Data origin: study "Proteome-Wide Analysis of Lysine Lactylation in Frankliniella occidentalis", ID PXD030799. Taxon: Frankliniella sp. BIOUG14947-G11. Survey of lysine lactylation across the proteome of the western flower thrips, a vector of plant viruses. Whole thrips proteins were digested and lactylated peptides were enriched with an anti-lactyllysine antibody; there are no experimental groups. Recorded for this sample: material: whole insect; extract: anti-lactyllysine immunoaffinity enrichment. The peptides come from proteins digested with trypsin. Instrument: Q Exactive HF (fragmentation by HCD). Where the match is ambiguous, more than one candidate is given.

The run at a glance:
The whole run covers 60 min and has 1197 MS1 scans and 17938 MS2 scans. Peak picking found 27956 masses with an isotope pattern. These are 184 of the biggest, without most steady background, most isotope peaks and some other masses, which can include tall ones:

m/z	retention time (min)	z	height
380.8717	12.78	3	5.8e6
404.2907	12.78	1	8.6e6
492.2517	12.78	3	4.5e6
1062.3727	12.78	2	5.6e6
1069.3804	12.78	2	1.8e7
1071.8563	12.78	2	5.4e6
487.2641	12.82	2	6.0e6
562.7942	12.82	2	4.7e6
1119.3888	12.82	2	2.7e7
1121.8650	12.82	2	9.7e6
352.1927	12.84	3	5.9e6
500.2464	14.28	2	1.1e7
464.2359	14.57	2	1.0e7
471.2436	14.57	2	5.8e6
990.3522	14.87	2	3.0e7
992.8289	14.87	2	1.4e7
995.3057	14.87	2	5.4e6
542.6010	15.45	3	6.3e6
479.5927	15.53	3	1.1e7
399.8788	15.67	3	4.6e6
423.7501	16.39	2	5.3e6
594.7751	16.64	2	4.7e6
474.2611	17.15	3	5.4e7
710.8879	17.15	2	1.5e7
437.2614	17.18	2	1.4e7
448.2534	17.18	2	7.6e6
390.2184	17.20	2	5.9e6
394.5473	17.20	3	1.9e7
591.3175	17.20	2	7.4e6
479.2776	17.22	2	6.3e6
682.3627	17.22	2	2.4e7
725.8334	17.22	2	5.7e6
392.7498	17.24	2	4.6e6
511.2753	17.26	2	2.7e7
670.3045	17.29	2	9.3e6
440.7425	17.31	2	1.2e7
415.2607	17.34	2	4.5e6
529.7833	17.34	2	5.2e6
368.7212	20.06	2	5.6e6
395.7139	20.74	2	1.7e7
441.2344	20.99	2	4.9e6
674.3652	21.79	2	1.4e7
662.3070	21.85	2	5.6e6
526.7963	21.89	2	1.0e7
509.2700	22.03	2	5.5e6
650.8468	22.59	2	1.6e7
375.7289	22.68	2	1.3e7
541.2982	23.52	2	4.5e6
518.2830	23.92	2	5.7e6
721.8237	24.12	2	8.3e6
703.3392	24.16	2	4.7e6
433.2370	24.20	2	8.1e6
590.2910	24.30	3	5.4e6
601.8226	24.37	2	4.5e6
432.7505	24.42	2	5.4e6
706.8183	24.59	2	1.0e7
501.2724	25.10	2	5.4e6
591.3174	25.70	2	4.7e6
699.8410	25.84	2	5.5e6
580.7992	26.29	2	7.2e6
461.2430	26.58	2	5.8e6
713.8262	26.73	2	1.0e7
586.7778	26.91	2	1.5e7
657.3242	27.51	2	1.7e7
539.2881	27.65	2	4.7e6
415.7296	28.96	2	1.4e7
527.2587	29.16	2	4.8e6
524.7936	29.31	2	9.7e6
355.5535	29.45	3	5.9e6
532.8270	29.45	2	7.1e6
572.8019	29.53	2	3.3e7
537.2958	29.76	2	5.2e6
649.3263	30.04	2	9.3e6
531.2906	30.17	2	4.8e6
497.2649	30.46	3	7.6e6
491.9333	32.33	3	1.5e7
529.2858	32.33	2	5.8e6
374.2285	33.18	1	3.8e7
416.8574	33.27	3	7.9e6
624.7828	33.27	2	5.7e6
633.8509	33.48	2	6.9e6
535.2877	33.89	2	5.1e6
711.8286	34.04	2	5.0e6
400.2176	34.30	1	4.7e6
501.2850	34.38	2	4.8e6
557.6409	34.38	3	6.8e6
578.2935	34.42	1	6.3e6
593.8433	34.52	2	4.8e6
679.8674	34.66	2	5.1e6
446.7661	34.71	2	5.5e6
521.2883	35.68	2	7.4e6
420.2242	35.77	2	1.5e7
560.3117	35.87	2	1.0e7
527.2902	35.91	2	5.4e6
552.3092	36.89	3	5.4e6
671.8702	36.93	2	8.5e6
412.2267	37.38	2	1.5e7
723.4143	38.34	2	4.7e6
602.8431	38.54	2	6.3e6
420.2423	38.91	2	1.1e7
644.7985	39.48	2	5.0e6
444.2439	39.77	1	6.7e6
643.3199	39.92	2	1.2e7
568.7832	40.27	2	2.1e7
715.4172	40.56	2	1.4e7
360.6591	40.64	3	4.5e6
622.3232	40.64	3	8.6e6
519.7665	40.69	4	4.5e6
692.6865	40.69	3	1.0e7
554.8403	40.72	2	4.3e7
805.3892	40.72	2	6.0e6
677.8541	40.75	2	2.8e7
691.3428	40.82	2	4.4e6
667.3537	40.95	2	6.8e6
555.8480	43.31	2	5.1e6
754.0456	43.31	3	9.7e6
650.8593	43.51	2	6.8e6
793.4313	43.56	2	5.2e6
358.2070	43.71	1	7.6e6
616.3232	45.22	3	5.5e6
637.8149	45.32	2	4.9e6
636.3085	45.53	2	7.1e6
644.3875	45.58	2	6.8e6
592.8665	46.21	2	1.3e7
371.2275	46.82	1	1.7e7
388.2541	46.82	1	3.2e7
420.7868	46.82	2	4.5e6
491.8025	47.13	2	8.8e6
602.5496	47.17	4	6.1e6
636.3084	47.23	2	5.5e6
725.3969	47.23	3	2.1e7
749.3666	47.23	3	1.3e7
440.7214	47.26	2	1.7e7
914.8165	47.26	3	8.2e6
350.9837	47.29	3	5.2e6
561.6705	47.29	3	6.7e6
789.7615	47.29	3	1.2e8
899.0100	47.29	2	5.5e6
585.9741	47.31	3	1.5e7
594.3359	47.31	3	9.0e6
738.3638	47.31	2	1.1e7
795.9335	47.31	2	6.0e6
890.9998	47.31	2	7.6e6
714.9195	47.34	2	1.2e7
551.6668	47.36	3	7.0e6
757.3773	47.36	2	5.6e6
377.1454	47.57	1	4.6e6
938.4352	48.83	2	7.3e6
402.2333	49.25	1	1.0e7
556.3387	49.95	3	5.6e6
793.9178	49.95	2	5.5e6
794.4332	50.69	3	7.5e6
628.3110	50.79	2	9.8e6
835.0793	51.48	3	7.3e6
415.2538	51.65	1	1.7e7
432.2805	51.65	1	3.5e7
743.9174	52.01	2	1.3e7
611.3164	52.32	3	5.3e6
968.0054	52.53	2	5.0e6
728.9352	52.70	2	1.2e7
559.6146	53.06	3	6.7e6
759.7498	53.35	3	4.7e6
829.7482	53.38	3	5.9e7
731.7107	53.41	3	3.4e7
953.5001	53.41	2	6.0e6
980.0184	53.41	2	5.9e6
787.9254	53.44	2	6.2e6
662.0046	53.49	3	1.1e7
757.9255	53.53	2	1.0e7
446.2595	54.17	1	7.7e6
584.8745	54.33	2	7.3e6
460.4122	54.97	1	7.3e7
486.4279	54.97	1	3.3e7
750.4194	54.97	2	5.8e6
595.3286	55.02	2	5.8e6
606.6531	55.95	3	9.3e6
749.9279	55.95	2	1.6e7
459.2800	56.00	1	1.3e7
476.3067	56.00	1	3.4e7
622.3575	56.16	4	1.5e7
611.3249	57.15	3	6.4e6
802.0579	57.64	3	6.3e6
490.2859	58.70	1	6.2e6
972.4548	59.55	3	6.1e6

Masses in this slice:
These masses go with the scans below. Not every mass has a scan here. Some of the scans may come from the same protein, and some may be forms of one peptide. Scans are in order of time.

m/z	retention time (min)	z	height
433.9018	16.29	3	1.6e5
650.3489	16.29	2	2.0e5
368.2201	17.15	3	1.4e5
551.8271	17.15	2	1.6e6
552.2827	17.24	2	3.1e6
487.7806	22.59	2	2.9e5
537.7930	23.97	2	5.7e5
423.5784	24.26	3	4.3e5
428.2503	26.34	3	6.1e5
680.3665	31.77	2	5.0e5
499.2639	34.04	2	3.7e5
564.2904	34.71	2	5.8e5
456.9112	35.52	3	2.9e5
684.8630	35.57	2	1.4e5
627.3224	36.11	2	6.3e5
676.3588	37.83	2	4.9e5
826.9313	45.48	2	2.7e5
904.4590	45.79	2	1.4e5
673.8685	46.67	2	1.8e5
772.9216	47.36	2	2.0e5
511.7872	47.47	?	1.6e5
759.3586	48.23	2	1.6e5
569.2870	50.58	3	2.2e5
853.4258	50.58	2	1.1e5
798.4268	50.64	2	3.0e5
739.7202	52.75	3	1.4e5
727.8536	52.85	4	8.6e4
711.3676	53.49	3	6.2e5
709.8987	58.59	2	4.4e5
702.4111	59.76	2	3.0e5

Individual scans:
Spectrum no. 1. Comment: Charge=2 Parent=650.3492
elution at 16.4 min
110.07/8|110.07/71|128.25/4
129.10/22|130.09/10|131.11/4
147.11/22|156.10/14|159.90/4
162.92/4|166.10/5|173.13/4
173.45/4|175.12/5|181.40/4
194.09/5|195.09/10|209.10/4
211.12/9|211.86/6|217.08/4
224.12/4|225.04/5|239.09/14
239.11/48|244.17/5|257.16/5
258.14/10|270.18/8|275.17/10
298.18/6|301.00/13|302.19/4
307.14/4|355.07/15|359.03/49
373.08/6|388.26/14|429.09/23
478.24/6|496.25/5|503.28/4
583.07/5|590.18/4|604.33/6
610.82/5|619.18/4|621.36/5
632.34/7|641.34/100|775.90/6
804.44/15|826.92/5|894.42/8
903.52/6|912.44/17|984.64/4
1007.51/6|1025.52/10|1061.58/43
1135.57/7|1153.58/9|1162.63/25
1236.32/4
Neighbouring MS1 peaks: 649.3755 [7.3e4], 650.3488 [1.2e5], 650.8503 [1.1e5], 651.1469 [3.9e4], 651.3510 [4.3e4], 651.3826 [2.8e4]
Labelled peaks: 147.11 y1; 275.17 y2; 388.26 y3; 503.28 y4; 604.33 y5; 804.44 y6; 903.52 y7; 1061.58 y9; 1162.63 y10; 239.11 b2; 496.25 b5; 912.44 b8; 1025.52 b9; 1153.58 b10; 129.10 y1-H2O; 130.09 y1-NH3; 257.16 y2-H2O; 258.14 y2-NH3; 478.24 b5-H2O; 894.42 b8-H2O; 1007.51 b9-H2O; 1135.57 b10-H2O; 211.12 a2; 641.34 precursor-H2O^2; 217.08 int. TD; 110.07 Imm-H
Putative peptide: HTGTVK(+72.02)TDLQK
Conf.: strong
Runners-up: n/a

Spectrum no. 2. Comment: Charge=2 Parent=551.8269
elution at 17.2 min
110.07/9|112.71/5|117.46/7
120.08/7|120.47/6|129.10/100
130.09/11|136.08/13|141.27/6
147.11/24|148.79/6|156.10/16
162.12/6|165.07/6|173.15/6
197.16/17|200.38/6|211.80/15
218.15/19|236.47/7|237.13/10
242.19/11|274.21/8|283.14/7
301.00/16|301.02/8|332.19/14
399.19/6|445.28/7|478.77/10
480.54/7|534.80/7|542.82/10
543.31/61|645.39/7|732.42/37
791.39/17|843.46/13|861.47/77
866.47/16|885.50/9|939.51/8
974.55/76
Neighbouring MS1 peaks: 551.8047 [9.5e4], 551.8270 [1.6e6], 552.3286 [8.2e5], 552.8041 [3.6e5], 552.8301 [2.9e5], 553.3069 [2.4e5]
Labelled peaks: 147.11 y1; 218.15 y2; 332.19 y3; 445.28 y4; 645.39 y5; 732.42 y6; 861.47 y7; 974.55 y8; 242.19 b2; 885.50 b7; 478.77 b8^2; 129.10 y1-H2O; 130.09 y1-NH3; 843.46 y7-H2O; 939.51 b8-NH3; 542.82 precursor-H2O^2; 543.31 precursor-NH3^2
Putative peptide: KLESK(+72.02)LNAK
Conf.: strong
Runners-up: n/a

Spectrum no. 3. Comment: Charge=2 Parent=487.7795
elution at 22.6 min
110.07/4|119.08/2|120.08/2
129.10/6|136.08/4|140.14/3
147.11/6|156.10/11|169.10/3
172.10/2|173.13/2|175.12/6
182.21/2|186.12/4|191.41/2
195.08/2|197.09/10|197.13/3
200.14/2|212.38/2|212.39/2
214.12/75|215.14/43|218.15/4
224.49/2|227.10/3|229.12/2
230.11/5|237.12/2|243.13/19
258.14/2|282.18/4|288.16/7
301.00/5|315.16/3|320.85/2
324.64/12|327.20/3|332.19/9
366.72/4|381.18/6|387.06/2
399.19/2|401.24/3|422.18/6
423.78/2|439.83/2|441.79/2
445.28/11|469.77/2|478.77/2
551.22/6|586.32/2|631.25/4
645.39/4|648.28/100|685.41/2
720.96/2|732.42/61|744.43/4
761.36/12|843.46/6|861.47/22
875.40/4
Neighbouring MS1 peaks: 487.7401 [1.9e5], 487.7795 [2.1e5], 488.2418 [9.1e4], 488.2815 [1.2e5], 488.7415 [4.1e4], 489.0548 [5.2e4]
Compared with scan 2, the neutral mass is about 128.09 Da lighter. The peaks in common include scan 2's y1, y2, y3, y4, y5, y6 and y7.
Labelled peaks: 147.11 y1; 218.15 y2; 332.19 y3; 445.28 y4; 645.39 y5; 732.42 y6; 366.72 y6^2; 861.47 y7; 243.13 b2; 129.10 y1-H2O; 200.14 y2-H2O; 315.16 y3-NH3; 843.46 y7-H2O; 215.14 a2; 478.77 precursor-H2O^2; 401.24 int. SK(+72.02)L
Putative peptide: LESK(+72.02)LNAK
Conf.: strong
Runners-up: n/a

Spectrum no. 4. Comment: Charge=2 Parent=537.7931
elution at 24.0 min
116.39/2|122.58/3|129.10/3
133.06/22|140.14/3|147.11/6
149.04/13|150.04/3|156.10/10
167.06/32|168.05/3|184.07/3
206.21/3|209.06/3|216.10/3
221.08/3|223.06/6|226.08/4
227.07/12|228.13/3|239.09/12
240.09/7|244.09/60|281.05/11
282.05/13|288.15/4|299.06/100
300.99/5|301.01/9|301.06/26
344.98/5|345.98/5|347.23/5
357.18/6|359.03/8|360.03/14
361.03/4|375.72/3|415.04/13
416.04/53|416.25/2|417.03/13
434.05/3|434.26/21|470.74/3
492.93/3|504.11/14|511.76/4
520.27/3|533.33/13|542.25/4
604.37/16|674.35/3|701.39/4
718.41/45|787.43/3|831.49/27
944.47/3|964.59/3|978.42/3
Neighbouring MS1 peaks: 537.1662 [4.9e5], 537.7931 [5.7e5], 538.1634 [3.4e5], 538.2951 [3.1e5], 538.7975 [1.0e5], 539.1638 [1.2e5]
Labelled peaks: 147.11 y1; 347.23 y2; 434.26 y3; 533.33 y4; 604.37 y5; 718.41 y6; 831.49 y7; 416.25 y7^2; 244.09 b2; 357.18 b3; 542.25 b5; 129.10 y1-H2O; 701.39 y6-NH3; 226.08 b2-H2O; 227.07 b2-NH3; 216.10 a2
Putative peptide: DQINAVSK(+72.02)K
Conf.: strong
Runners-up: n/a

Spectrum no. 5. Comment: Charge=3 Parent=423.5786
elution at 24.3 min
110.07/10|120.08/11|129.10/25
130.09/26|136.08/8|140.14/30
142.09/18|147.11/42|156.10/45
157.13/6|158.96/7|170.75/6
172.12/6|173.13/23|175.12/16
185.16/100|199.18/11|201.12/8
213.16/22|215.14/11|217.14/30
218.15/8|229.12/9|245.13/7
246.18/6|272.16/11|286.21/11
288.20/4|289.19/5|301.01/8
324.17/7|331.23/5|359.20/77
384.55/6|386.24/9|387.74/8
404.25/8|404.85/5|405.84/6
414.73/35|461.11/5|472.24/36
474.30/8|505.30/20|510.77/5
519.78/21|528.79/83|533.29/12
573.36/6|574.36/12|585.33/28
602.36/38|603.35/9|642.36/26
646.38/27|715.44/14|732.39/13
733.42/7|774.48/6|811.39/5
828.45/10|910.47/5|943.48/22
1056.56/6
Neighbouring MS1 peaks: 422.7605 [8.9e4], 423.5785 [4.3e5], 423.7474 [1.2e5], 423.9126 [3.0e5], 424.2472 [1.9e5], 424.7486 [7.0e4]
Labelled peaks: 147.11 y1; 246.18 y2; 404.25 y4; 505.30 y5; 642.36 y6; 828.45 y7; 414.73 y7^2; 943.48 y8; 472.24 y8^2; 1056.56 y9; 528.79 y9^2; 585.33 y10^2; 213.16 b2; 129.10 y1-H2O; 130.09 y1-NH3; 386.24 y4-H2O; 519.78 y9-H2O^2; 185.16 a2; 173.13 int. TV-CO; 201.12 int. TV; 229.12 int. LD; 324.17 int. K(+58.01)H; 110.07 Imm-H
Putative peptide: VILDK(+58.01)HTGTVK
Conf.: moderate
Runners-up: n/a

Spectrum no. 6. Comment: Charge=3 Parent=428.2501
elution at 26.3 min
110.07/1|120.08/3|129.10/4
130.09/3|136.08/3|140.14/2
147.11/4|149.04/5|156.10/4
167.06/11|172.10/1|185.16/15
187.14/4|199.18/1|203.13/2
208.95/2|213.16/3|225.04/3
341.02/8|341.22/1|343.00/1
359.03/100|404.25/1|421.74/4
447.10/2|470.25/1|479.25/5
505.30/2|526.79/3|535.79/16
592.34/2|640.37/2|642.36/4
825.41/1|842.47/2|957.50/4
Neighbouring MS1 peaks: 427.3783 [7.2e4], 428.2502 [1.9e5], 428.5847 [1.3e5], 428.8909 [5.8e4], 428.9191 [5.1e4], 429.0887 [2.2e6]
Labelled peaks: 147.11 y1; 404.25 y4; 505.30 y5; 642.36 y6; 842.47 y7; 421.74 y7^2; 957.50 y8; 479.25 y8^2; 535.79 y9^2; 592.34 y10^2; 213.16 b2; 129.10 y1-H2O; 130.09 y1-NH3; 470.25 y8-H2O^2; 526.79 y9-H2O^2; 185.16 a2; 110.07 Imm-H
Putative peptide: VILDK(+72.02)HTGTVK
Conf.: strong
Runners-up: n/a

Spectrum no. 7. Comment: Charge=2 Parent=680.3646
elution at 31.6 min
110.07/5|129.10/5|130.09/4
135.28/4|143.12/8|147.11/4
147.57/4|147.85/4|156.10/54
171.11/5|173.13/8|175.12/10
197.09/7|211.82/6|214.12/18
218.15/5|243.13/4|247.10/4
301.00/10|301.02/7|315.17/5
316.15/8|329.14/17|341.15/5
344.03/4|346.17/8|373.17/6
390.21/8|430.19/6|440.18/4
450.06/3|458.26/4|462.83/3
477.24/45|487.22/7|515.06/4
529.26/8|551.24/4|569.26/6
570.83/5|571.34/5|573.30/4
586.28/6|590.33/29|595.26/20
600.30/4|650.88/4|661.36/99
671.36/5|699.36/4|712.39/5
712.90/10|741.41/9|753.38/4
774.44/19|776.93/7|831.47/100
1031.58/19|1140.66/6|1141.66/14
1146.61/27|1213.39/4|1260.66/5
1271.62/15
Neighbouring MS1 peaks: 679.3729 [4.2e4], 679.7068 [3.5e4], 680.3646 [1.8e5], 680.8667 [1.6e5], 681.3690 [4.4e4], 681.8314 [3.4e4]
Labelled peaks: 175.12 y1; 390.21 y3; 477.24 y4; 590.33 y5; 661.36 y6; 774.44 y7; 831.47 y8; 1031.58 y9; 1146.61 y10; 1260.66 y11; 214.12 b2; 329.14 b3; 529.26 b4; 586.28 b5; 699.36 b6; 573.30 y5-NH3; 197.09 b2-NH3; 569.26 b5-NH3; 753.38 b7-NH3; 671.36 precursor-H2O^2; 143.12 int. GI-CO; 171.11 int. GI; 316.15 int. DK(+72.02); 373.17 int. DK(+72.02)G; 430.19 int. NDK(+72.02); 487.22 int. NDK(+72.02)G
Putative peptide: VNDK(+72.02)GIAISSQR
Conf.: weak
Runners-up: VNDK(+72.02)GIALSSQR [weak]
Mass alone cannot separate the I and L versions.

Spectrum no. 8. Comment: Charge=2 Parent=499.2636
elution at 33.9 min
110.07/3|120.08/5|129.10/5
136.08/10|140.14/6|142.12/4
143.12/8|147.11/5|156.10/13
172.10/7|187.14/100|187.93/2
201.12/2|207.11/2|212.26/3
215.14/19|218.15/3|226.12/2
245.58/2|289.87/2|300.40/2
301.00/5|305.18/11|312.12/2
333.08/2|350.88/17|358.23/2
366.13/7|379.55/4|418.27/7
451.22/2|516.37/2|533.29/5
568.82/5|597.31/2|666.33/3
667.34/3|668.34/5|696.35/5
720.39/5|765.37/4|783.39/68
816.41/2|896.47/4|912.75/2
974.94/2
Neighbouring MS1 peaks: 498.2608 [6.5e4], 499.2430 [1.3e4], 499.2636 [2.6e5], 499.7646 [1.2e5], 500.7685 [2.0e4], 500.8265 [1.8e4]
Labelled peaks: 147.11 y1; 218.15 y2; 305.18 y3; 418.27 y4; 533.29 y5; 696.35 y6; 783.39 y7; 896.47 y8; 215.14 b2; 129.10 y1-H2O; 201.12 y2-NH3; 765.37 y7-H2O; 187.14 a2; 366.13 int. SYD; 136.08 Imm-Y
Putative peptide: TLSYDLSAK
Conf.: very strong
Runners-up: n/a

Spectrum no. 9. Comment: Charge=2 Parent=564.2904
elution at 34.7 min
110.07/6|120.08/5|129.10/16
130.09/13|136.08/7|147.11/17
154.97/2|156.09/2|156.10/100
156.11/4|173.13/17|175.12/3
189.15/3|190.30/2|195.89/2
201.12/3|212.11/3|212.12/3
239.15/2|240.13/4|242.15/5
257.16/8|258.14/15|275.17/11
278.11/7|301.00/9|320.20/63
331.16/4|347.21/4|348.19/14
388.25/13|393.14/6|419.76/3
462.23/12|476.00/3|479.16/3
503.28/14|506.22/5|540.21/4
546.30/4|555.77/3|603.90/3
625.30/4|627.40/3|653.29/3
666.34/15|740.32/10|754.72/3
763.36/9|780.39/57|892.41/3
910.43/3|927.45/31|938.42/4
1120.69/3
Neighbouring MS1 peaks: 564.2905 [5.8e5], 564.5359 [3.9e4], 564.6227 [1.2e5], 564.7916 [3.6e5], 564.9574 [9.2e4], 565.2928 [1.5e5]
Labelled peaks: 147.11 y1; 275.17 y2; 388.25 y3; 503.28 y4; 666.34 y5; 780.39 y6; 927.45 y7; 348.19 b2; 462.23 b3; 625.30 b4; 740.32 b5; 129.10 y1-H2O; 130.09 y1-NH3; 257.16 y2-H2O; 258.14 y2-NH3; 763.36 y6-NH3; 910.43 y7-NH3; 331.16 b2-NH3; 173.13 a1; 320.20 a2; 555.77 precursor-NH3^2; 242.15 int. IQ; 278.11 int. NY; 393.14 int. NYD; 506.22 int. NYDI; 540.21 int. FNYD; 120.08 Imm-F; 136.08 Imm-Y
Putative peptide: K(+72.02)FNYDIQK
Conf.: strong
Runners-up: n/a

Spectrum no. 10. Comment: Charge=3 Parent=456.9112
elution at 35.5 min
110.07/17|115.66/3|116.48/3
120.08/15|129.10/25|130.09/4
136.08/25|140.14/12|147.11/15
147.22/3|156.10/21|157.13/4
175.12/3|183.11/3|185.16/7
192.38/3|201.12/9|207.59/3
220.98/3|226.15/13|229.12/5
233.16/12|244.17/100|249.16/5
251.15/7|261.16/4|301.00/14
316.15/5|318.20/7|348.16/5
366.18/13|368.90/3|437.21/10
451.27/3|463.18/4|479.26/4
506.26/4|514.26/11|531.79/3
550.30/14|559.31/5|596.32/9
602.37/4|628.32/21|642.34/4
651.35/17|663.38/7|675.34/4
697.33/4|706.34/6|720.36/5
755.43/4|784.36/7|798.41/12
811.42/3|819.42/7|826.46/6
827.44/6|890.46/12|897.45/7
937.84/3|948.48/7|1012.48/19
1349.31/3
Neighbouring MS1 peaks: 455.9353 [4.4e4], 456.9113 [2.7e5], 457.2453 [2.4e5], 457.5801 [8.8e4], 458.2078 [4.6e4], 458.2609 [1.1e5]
Labelled peaks: 147.11 y1; 244.17 y2; 559.31 y4; 706.34 y5; 819.42 y6; 890.46 y7; 514.26 y8^2; 628.32 y10^2; 229.12 b2; 479.26 b4; 550.30 b5; 663.38 b6; 129.10 y1-H2O; 130.09 y1-NH3; 226.15 y2-H2O; 642.34 y5-CH4SO; 755.43 y6-CH4SO; 826.46 y7-CH4SO; 596.32 y10-CH4SO^2; 201.12 a2; 451.27 a4; 366.18 int. DIH; 437.21 int. DIHA; 463.18 int. M(+15.99)K(+72.02)D; 110.07 Imm-H
Putative peptide: LDIHAIM(+15.99)K(+72.02)DPK
Conf.: strong
Runners-up: n/a

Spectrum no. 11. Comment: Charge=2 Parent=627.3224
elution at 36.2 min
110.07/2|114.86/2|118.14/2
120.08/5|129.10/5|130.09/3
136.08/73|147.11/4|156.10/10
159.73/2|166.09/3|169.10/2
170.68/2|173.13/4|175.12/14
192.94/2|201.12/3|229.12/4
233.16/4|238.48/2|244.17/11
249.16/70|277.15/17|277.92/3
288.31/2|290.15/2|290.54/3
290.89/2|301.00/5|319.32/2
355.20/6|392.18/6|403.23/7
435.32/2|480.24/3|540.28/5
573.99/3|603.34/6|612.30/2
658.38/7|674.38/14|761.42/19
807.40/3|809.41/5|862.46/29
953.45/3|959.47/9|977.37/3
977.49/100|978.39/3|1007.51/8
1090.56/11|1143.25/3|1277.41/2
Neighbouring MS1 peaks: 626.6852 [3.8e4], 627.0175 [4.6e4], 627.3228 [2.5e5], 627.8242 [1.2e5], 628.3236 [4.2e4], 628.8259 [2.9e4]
Labelled peaks: 175.12 y1; 290.15 y2; 403.23 y3; 603.34 y4; 674.38 y5; 761.42 y6; 862.46 y7; 977.49 y8; 1090.56 y9; 277.15 b2; 392.18 b3; 959.47 y8-H2O; 480.24 y8-H2O^2; 249.16 a2; 201.12 int. LD-CO; 229.12 int. LD; 136.08 Imm-Y
Putative peptide: YLDTSAK(+72.02)LDR
Conf.: strong
Runners-up: n/a

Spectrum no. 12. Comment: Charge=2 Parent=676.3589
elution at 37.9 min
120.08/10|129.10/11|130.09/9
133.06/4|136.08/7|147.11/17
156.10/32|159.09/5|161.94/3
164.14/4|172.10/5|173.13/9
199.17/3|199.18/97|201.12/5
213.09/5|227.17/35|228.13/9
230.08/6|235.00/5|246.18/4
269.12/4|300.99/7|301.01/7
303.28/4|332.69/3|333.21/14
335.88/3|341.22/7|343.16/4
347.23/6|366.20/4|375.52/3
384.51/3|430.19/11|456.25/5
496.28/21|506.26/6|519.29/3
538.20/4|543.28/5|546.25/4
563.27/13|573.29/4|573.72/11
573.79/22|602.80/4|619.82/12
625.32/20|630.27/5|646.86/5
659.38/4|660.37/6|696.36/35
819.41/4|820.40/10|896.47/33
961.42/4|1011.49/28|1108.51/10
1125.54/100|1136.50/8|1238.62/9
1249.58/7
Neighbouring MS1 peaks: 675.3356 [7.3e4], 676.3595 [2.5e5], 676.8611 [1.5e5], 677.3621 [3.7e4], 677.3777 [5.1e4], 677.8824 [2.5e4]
Labelled peaks: 147.11 y1; 246.18 y2; 333.21 y3; 496.28 y4; 625.32 y5; 696.36 y6; 896.47 y7; 1011.49 y8; 506.26 y8^2; 1125.54 y9; 563.27 y9^2; 1238.62 y10; 619.82 y10^2; 227.17 b2; 341.22 b3; 456.25 b4; 129.10 y1-H2O; 130.09 y1-NH3; 1108.51 y9-NH3; 199.18 a2; 228.13 int. LN; 230.08 int. ND; 343.16 int. LND; 430.19 int. NDK(+72.02); 543.28 int. LNDK(+72.02); 136.08 Imm-Y
Putative peptide: LLNDK(+72.02)AEYSVK
Conf.: strong
Runners-up: n/a

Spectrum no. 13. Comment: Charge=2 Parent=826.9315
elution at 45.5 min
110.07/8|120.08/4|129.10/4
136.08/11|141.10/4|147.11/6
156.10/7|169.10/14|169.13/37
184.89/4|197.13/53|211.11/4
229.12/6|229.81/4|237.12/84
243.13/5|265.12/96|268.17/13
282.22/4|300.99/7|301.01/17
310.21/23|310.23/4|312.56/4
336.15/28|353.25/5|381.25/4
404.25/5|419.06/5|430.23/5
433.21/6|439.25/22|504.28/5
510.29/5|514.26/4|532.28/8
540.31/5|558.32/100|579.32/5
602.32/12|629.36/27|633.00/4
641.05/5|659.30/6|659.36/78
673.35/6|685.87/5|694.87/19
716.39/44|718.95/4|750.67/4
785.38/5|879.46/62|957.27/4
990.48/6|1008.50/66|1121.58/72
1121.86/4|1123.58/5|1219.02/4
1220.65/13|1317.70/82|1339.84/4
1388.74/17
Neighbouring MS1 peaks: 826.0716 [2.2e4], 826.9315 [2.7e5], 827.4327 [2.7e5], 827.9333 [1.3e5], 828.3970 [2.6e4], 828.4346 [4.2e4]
Labelled peaks: 147.11 y1; 404.25 y3; 558.32 y5; 629.36 y6; 716.39 y7; 879.46 y8; 1008.50 y9; 1121.58 y10; 1220.65 y11; 1317.70 y12; 659.36 y12^2; 1388.74 y13; 694.87 y13^2; 265.12 b2; 336.15 b3; 433.21 b4; 532.28 b5; 129.10 y1-H2O; 990.48 y9-H2O; 602.32 y11-NH3^2; 685.87 y13-H2O^2; 514.26 b5-H2O; 237.12 a2; 504.28 a5; 141.10 int. AP-CO; 169.10 int. AP; 169.13 int. PV-CO; 197.13 int. PV; 243.13 int. LE; 268.17 int. APV; 310.21 int. PVL; 381.25 int. APVL; 439.25 int. PVLE; 136.08 Imm-Y
Putative peptide: TYAPVLEYSAPGGK(+72.02)K
Conf.: strong
Runners-up: n/a

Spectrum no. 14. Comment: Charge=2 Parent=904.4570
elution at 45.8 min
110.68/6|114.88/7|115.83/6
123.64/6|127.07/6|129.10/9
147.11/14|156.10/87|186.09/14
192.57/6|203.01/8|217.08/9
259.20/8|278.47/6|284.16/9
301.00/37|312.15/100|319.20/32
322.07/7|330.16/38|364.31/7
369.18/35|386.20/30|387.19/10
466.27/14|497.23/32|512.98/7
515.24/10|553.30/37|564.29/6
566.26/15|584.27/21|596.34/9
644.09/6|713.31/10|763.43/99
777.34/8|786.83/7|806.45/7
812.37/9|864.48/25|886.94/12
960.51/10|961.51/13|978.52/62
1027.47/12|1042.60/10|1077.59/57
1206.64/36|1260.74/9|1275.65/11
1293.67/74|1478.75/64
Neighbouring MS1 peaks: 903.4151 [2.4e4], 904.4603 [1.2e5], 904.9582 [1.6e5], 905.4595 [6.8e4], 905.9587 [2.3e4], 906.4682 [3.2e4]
Labelled peaks: 147.11 y1; 319.20 y3; 466.27 y4; 553.30 y5; 763.43 y7; 864.48 y8; 978.52 y9; 1077.59 y10; 1206.64 y11; 1293.67 y12; 1478.75 y14; 330.16 b2; 387.19 b3; 515.24 b4; 129.10 y1-H2O; 960.51 y9-H2O; 961.51 y9-NH3; 1275.65 y12-H2O; 312.15 b2-H2O; 369.18 b3-H2O; 497.23 b4-H2O; 584.27 b5-H2O; 713.31 b6-H2O; 812.37 b7-H2O; 1027.47 b9-H2O; 186.09 int. GQ; 217.08 int. SE; 386.20 int. K(+72.02)GQ
Putative peptide: EK(+72.02)GQSEVNTPLSFTAK
Conf.: strong
Runners-up: n/a

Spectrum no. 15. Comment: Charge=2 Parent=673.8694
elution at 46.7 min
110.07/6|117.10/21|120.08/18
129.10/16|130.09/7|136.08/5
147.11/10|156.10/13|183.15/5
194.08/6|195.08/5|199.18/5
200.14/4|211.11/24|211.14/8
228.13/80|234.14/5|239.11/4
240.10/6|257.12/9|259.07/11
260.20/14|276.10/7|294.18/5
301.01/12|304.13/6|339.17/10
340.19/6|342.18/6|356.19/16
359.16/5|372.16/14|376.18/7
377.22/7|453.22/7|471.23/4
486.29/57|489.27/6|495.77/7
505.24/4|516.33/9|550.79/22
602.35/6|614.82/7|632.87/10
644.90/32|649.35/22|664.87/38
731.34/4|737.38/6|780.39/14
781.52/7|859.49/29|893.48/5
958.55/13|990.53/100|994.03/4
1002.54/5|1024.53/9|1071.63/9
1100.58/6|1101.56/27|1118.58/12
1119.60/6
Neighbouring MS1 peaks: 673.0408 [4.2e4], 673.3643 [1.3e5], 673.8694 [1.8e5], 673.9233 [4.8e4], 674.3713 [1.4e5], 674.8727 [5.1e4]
Labelled peaks: 147.11 y1; 376.18 y3; 489.27 y4; 602.35 y5; 859.49 y7; 958.55 y8; 1071.63 y9; 276.10 b2; 129.10 y1-H2O; 130.09 y1-NH3; 359.16 y3-NH3; 259.07 b2-NH3; 372.16 b3-NH3; 471.23 b4-NH3; 664.87 precursor-H2O^2
Putative peptide: QM(+15.99)LVGK(+72.02)LLNDK
Conf.: strong
Runners-up: n/a
Likely also present: VQQPLMYPELK, charge 2, m/z 673.36; its peaks: 228.13 b2; 260.20 y2; 356.19 b3; 486.29 y4; 649.35 y5; 780.39 y6; 893.48 y7; 990.53 y8; 1118.58 y9

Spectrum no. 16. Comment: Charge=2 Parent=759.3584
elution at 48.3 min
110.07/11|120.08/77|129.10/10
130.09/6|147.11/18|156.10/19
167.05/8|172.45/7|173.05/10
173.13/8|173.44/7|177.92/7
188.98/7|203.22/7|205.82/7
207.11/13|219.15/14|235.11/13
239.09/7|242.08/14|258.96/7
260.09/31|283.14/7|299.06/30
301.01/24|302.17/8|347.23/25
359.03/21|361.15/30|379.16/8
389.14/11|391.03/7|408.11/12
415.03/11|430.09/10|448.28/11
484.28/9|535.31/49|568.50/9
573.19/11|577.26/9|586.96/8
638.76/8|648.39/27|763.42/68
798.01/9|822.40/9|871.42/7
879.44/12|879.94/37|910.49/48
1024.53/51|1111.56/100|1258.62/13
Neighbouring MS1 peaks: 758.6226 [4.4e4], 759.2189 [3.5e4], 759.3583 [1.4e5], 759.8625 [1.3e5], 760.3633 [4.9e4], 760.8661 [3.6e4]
Labelled peaks: 147.11 y1; 347.23 y2; 448.28 y3; 535.31 y4; 648.39 y5; 763.42 y6; 910.49 y7; 1024.53 y8; 1111.56 y9; 1258.62 y10; 173.05 b2; 260.09 b3; 129.10 y1-H2O; 130.09 y1-NH3; 242.08 b3-H2O; 389.14 b4-H2O; 207.11 int. SF-CO; 235.11 int. SF; 302.17 int. TK(+72.02); 120.08 Imm-F
Putative peptide: GDSFSNFDLSTK(+72.02)K
Conf.: strong
Runners-up: n/a

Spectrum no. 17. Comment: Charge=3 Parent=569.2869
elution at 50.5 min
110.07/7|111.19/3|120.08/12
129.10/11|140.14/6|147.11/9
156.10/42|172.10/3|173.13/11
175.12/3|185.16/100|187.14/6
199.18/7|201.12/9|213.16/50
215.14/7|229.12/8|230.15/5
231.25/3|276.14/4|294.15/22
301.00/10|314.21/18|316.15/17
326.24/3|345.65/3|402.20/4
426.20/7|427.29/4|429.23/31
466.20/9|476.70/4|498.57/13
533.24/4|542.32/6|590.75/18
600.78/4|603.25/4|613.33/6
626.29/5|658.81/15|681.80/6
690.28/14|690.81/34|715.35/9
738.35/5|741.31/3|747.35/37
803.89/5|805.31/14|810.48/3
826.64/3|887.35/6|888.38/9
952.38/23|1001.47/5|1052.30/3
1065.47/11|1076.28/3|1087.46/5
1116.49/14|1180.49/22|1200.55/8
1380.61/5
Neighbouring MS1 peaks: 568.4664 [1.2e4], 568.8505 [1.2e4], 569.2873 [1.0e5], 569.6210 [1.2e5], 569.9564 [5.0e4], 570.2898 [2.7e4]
Labelled peaks: 147.11 y1; 294.15 y2; 466.20 y4; 603.25 y5; 690.28 y6; 345.65 y6^2; 805.31 y7; 952.38 y8; 476.70 y8^2; 1065.47 y9; 533.24 y9^2; 1180.49 y10; 590.75 y10^2; 1380.61 y11; 690.81 y11^2; 747.35 y12^2; 498.57 y12^3; 803.89 y13^2; 213.16 b2; 326.24 b3; 129.10 y1-H2O; 230.15 y2-CH4SO; 276.14 y2-H2O; 402.20 y4-CH4SO; 626.29 y6-CH4SO; 741.31 y7-CH4SO; 1001.47 y9-CH4SO; 1116.49 y10-CH4SO; 658.81 y11-CH4SO^2; 681.80 y11-H2O^2; 715.35 y12-CH4SO^2; 738.35 y12-H2O^2; 185.16 a2; 201.12 int. DI-CO; 229.12 int. DI; 314.21 int. IK(+72.02); 316.15 int. K(+72.02)D; 427.29 int. IIK(+72.02); 429.23 int. IK(+72.02)D; 542.32 int. IIK(+72.02)D; 110.07 Imm-H; 120.08 Imm-F
Putative peptide: VIIK(+72.02)DIFDSHGDM(+15.99)K
Conf.: strong
Runners-up: n/a

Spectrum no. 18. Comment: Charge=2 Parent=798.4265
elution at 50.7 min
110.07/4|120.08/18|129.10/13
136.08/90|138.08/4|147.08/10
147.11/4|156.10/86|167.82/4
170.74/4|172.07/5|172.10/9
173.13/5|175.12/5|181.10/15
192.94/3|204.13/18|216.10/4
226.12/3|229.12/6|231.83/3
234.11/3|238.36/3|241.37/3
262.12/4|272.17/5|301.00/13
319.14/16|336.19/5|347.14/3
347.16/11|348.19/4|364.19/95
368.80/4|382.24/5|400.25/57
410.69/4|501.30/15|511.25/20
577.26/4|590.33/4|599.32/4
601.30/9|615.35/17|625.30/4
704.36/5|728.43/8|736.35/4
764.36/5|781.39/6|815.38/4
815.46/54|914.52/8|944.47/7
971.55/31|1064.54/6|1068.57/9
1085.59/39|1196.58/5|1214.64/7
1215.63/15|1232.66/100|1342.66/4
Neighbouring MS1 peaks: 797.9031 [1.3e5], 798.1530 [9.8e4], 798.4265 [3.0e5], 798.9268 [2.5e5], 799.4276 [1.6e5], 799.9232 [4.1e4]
Labelled peaks: 147.11 y1; 204.13 y2; 400.25 y4; 501.30 y5; 615.35 y6; 728.43 y7; 815.46 y8; 914.52 y9; 971.55 y10; 1085.59 y11; 1232.66 y12; 364.19 b2; 511.25 b3; 625.30 b4; 781.39 b6; 1196.58 b10; 129.10 y1-H2O; 382.24 y4-H2O; 1068.57 y11-NH3; 1214.64 y12-H2O; 1215.63 y12-NH3; 347.16 b2-NH3; 764.36 b6-NH3; 336.19 a2; 172.07 int. NG; 216.10 int. NT; 262.12 int. FN; 319.14 int. FNG; 348.19 int. K(+72.02)F; 120.08 Imm-F; 136.08 Imm-Y
Putative peptide: YK(+72.02)FNGVSINTPVGK
Conf.: strong
Runners-up: n/a

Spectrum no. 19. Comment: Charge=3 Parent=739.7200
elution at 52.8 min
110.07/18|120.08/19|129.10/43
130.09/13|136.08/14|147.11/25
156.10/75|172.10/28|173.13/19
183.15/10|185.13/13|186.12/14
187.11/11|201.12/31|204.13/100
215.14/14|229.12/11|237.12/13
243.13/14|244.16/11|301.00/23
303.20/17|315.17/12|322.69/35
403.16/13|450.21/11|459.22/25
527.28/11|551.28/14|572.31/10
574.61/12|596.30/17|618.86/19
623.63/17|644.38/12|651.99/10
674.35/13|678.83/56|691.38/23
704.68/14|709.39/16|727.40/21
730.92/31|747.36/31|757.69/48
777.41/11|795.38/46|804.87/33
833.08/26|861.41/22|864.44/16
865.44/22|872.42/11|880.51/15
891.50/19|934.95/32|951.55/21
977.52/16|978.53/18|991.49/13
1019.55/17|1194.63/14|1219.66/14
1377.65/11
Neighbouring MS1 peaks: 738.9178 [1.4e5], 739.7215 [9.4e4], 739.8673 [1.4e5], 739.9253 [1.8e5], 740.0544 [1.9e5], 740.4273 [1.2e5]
Labelled peaks: 147.11 y1; 204.13 y2; 303.20 y3; 691.38 y6; 891.50 y7; 1019.55 y8; 1377.65 y11; 201.12 b2; 727.40 b7; 129.10 y1-H2O; 130.09 y1-NH3; 186.12 y2-H2O; 187.11 y2-NH3; 674.35 y6-NH3; 596.30 b6-H2O; 709.39 b7-H2O; 173.13 a2
Putative peptide: ISVEGQIIDNEQK(+72.02)QM(+15.99)LVGK
Conf.: moderate
Runners-up: n/a

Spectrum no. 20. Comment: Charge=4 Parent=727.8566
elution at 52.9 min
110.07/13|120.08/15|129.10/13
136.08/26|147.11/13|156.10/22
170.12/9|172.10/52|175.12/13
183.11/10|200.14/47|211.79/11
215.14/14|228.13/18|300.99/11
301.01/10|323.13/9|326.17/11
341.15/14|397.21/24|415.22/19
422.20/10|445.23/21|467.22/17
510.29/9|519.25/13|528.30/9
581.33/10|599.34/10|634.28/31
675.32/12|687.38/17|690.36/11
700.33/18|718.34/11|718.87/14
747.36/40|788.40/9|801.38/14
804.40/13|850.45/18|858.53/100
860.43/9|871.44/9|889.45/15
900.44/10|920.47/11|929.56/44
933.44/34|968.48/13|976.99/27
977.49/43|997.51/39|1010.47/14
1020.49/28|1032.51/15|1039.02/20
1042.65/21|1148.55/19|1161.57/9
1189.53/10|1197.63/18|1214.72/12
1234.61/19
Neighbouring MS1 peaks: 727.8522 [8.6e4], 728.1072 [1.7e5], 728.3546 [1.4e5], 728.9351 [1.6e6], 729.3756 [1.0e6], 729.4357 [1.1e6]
Labelled peaks: 147.11 y1; 700.33 y5; 801.38 y6; 900.44 y7; 1189.53 y10; 933.44 y15^2; 1010.47 y17^2; 675.32 b6; 788.40 b7; 889.45 b8; 445.23 b8^2; 860.43 b15^2; 129.10 y1-H2O; 519.25 y4-H2O; 871.44 b8-H2O; 968.48 b9-H2O; 467.22 int. HSLE; 718.34 int. PGGK(+86.04)YE; 110.07 Imm-H; 120.08 Imm-F; 136.08 Imm-Y
Putative peptide: AHHSLELTPGGK(+86.04)YELSSDVTYNFEK
Conf.: very weak
Runners-up: n/a

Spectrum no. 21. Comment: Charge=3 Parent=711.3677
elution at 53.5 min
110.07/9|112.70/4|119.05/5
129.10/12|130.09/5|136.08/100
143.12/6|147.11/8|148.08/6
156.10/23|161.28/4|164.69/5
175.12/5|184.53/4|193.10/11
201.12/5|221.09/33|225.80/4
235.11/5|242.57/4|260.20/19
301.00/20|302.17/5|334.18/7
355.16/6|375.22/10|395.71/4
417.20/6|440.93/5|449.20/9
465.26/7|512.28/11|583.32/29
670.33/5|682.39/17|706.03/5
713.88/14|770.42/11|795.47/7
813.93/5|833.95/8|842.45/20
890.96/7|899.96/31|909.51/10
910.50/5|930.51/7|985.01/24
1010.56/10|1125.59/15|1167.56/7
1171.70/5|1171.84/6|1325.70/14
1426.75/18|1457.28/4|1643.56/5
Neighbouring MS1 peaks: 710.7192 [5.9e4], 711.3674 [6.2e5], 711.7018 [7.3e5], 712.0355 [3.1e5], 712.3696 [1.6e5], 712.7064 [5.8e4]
Labelled peaks: 147.11 y1; 260.20 y2; 375.22 y3; 512.28 y4; 583.32 y5; 682.39 y6; 795.47 y7; 909.51 y8; 1010.56 y9; 1125.59 y10; 1325.70 y11; 1426.75 y12; 713.88 y12^2; 770.42 y13^2; 813.93 y14^2; 842.45 y15^2; 899.96 y16^2; 985.01 y18^2; 221.09 b2; 334.18 b3; 449.20 b4; 129.10 y1-H2O; 130.09 y1-NH3; 890.96 y16-H2O^2; 193.10 a2; 201.12 int. SI; 302.17 int. TK(+72.02); 417.20 int. TK(+72.02)D; 110.07 Imm-H; 136.08 Imm-Y
Putative peptide: YGLDGSITK(+72.02)DTNLVAHDLK
Conf.: strong
Runners-up: n/a

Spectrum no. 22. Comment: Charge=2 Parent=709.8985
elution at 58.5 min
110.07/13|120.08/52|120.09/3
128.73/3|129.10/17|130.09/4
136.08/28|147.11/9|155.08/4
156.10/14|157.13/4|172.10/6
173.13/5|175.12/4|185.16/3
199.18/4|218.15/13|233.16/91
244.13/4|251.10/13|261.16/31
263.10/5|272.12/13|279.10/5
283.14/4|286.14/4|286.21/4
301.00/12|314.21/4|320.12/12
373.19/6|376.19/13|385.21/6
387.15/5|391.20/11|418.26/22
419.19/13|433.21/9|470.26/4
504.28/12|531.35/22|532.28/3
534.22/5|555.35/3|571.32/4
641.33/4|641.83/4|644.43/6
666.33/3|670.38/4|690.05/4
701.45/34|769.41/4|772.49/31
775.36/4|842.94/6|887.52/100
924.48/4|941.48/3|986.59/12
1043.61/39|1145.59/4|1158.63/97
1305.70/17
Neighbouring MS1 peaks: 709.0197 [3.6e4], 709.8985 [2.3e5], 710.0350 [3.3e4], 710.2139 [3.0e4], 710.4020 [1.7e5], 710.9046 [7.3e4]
Labelled peaks: 147.11 y1; 218.15 y2; 418.26 y3; 531.35 y4; 644.43 y5; 701.45 y6; 772.49 y7; 887.52 y8; 986.59 y9; 1043.61 y10; 1158.63 y11; 1305.70 y12; 261.16 b2; 376.19 b3; 433.21 b4; 532.28 b5; 775.36 b8; 129.10 y1-H2O; 130.09 y1-NH3; 233.16 a2; 504.28 a5; 263.10 int. FD; 272.12 int. DGV; 286.14 int. VDA; 286.21 int. LK(+72.02)-CO; 314.21 int. LK(+72.02); 320.12 int. FDG; 387.15 int. DGVD; 419.19 int. FDGV; 120.08 Imm-F
Putative peptide: IFDGVDAGILK(+72.02)AK
Conf.: strong
Runners-up: n/a

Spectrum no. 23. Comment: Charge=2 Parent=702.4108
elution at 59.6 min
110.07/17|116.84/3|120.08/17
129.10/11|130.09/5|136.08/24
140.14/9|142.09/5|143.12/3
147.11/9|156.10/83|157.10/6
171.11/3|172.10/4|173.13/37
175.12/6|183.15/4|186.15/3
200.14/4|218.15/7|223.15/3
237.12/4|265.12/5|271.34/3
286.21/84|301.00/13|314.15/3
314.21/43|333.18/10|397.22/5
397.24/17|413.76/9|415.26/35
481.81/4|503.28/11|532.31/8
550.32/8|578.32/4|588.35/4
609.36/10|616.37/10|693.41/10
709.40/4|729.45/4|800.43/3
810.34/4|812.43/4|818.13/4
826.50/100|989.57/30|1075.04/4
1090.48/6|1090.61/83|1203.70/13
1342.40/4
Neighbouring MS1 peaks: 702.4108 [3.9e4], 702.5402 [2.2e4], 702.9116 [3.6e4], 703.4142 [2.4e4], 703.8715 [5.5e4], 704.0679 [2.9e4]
Labelled peaks: 147.11 y1; 218.15 y2; 333.18 y3; 503.28 y5; 616.37 y6; 729.45 y7; 826.50 y8; 413.76 y8^2; 989.57 y9; 1090.61 y10; 1203.70 y11; 314.21 b2; 415.26 b3; 578.32 b4; 129.10 y1-H2O; 130.09 y1-NH3; 200.14 y2-H2O; 397.24 b3-H2O; 173.13 a1; 286.21 a2; 550.32 a4; 693.41 precursor-H2O^2; 143.12 int. LG-CO; 171.11 int. LG; 237.12 int. TY-CO; 265.12 int. TY; 609.36 int. PLLGID; 136.08 Imm-Y
Putative peptide: K(+72.02)LTYPLLGIDAK
Conf.: strong
Runners-up: n/a

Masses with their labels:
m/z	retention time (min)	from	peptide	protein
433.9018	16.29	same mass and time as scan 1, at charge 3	HTGTVK(+72.02)TDLQK	Apolipophorins (A0A9C6UD72)
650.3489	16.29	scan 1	HTGTVK(+72.02)TDLQK	Apolipophorins (A0A9C6UD72)
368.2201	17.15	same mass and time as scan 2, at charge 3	KLESK(+72.02)LNAK	Apolipophorins (A0A9C6UD72)
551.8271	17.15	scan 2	KLESK(+72.02)LNAK	Apolipophorins (A0A9C6UD72)
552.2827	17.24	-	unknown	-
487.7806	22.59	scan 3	LESK(+72.02)LNAK	Apolipophorins (A0A9C6UD72)
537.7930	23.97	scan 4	DQINAVSK(+72.02)K	Apolipophorins (A0A9C6UD72)
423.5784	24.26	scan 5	VILDK(+58.01)HTGTVK (uncertain)	Apolipophorins (A0A9C6UD72), if the peptide is right
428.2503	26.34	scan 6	VILDK(+72.02)HTGTVK	Apolipophorins (A0A9C6UD72)
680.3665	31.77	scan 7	VNDK(+72.02)GIAISSQR (I or L uncertain)	Apolipophorins (A0A9C6UD72)
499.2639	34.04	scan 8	TLSYDLSAK	Apolipophorins (A0A9C6UD72)
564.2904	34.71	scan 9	K(+72.02)FNYDIQK	Apolipophorins (A0A9C6UD72)
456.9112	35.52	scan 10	LDIHAIM(+15.99)K(+72.02)DPK	Apolipophorins (A0A9C6UD72)
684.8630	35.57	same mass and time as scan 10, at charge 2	LDIHAIM(+15.99)K(+72.02)DPK	Apolipophorins (A0A9C6UD72)
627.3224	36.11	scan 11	YLDTSAK(+72.02)LDR	Apolipophorins (A0A9C6UD72)
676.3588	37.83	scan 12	LLNDK(+72.02)AEYSVK	Apolipophorins (A0A9C6UD72)
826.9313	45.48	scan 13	TYAPVLEYSAPGGK(+72.02)K	Apolipophorins (A0A9C6UD72)
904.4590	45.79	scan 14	EK(+72.02)GQSEVNTPLSFTAK	Apolipophorins (A0A9C6UD72)
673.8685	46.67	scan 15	QM(+15.99)LVGK(+72.02)LLNDK	Apolipophorins (A0A9C6UD72)
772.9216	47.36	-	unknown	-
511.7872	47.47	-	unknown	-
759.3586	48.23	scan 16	GDSFSNFDLSTK(+72.02)K	Apolipophorins (A0A9C6UD72)
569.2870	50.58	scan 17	VIIK(+72.02)DIFDSHGDM(+15.99)K	Apolipophorins (A0A9C6UD72)
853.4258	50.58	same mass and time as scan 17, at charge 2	VIIK(+72.02)DIFDSHGDM(+15.99)K	Apolipophorins (A0A9C6UD72)
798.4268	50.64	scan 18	YK(+72.02)FNGVSINTPVGK	Apolipophorins (A0A9C6UD72)
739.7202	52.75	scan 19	ISVEGQIIDNEQK(+72.02)QM(+15.99)LVGK (uncertain)	Apolipophorins (A0A9C6UD72), if the peptide is right
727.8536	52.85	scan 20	AHHSLELTPGGK(+86.04)YELSSDVTYNFEK (only a guess)	Apolipophorins (A0A9C6UD72), if the peptide is right
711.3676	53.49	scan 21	YGLDGSITK(+72.02)DTNLVAHDLK	Apolipophorins (A0A9C6UD72)
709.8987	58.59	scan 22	IFDGVDAGILK(+72.02)AK	Apolipophorins (A0A9C6UD72)
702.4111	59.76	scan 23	K(+72.02)LTYPLLGIDAK	Apolipophorins (A0A9C6UD72)

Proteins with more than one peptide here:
- Scans 1, 2, 3, 4, 6, 7, 8, 9, 10, 11, 12, 13, 14, 15, 16, 17, 18, 21, 22 and 23: 20 peptides of Apolipophorins (LOC113210405, A0A9C6UD72, Frankliniella occidentalis). These scans cover residues 723-731, 776-796, 833-843, 924-939, 1067-1083, 1096-1110, 1141-1189, 1253-1277, 1286-1294, 1299-1307, 1324-1335, 1414-1423 and 1433-1446 of its 3418 residues. Scans 5, 19 and 20 may belong here too.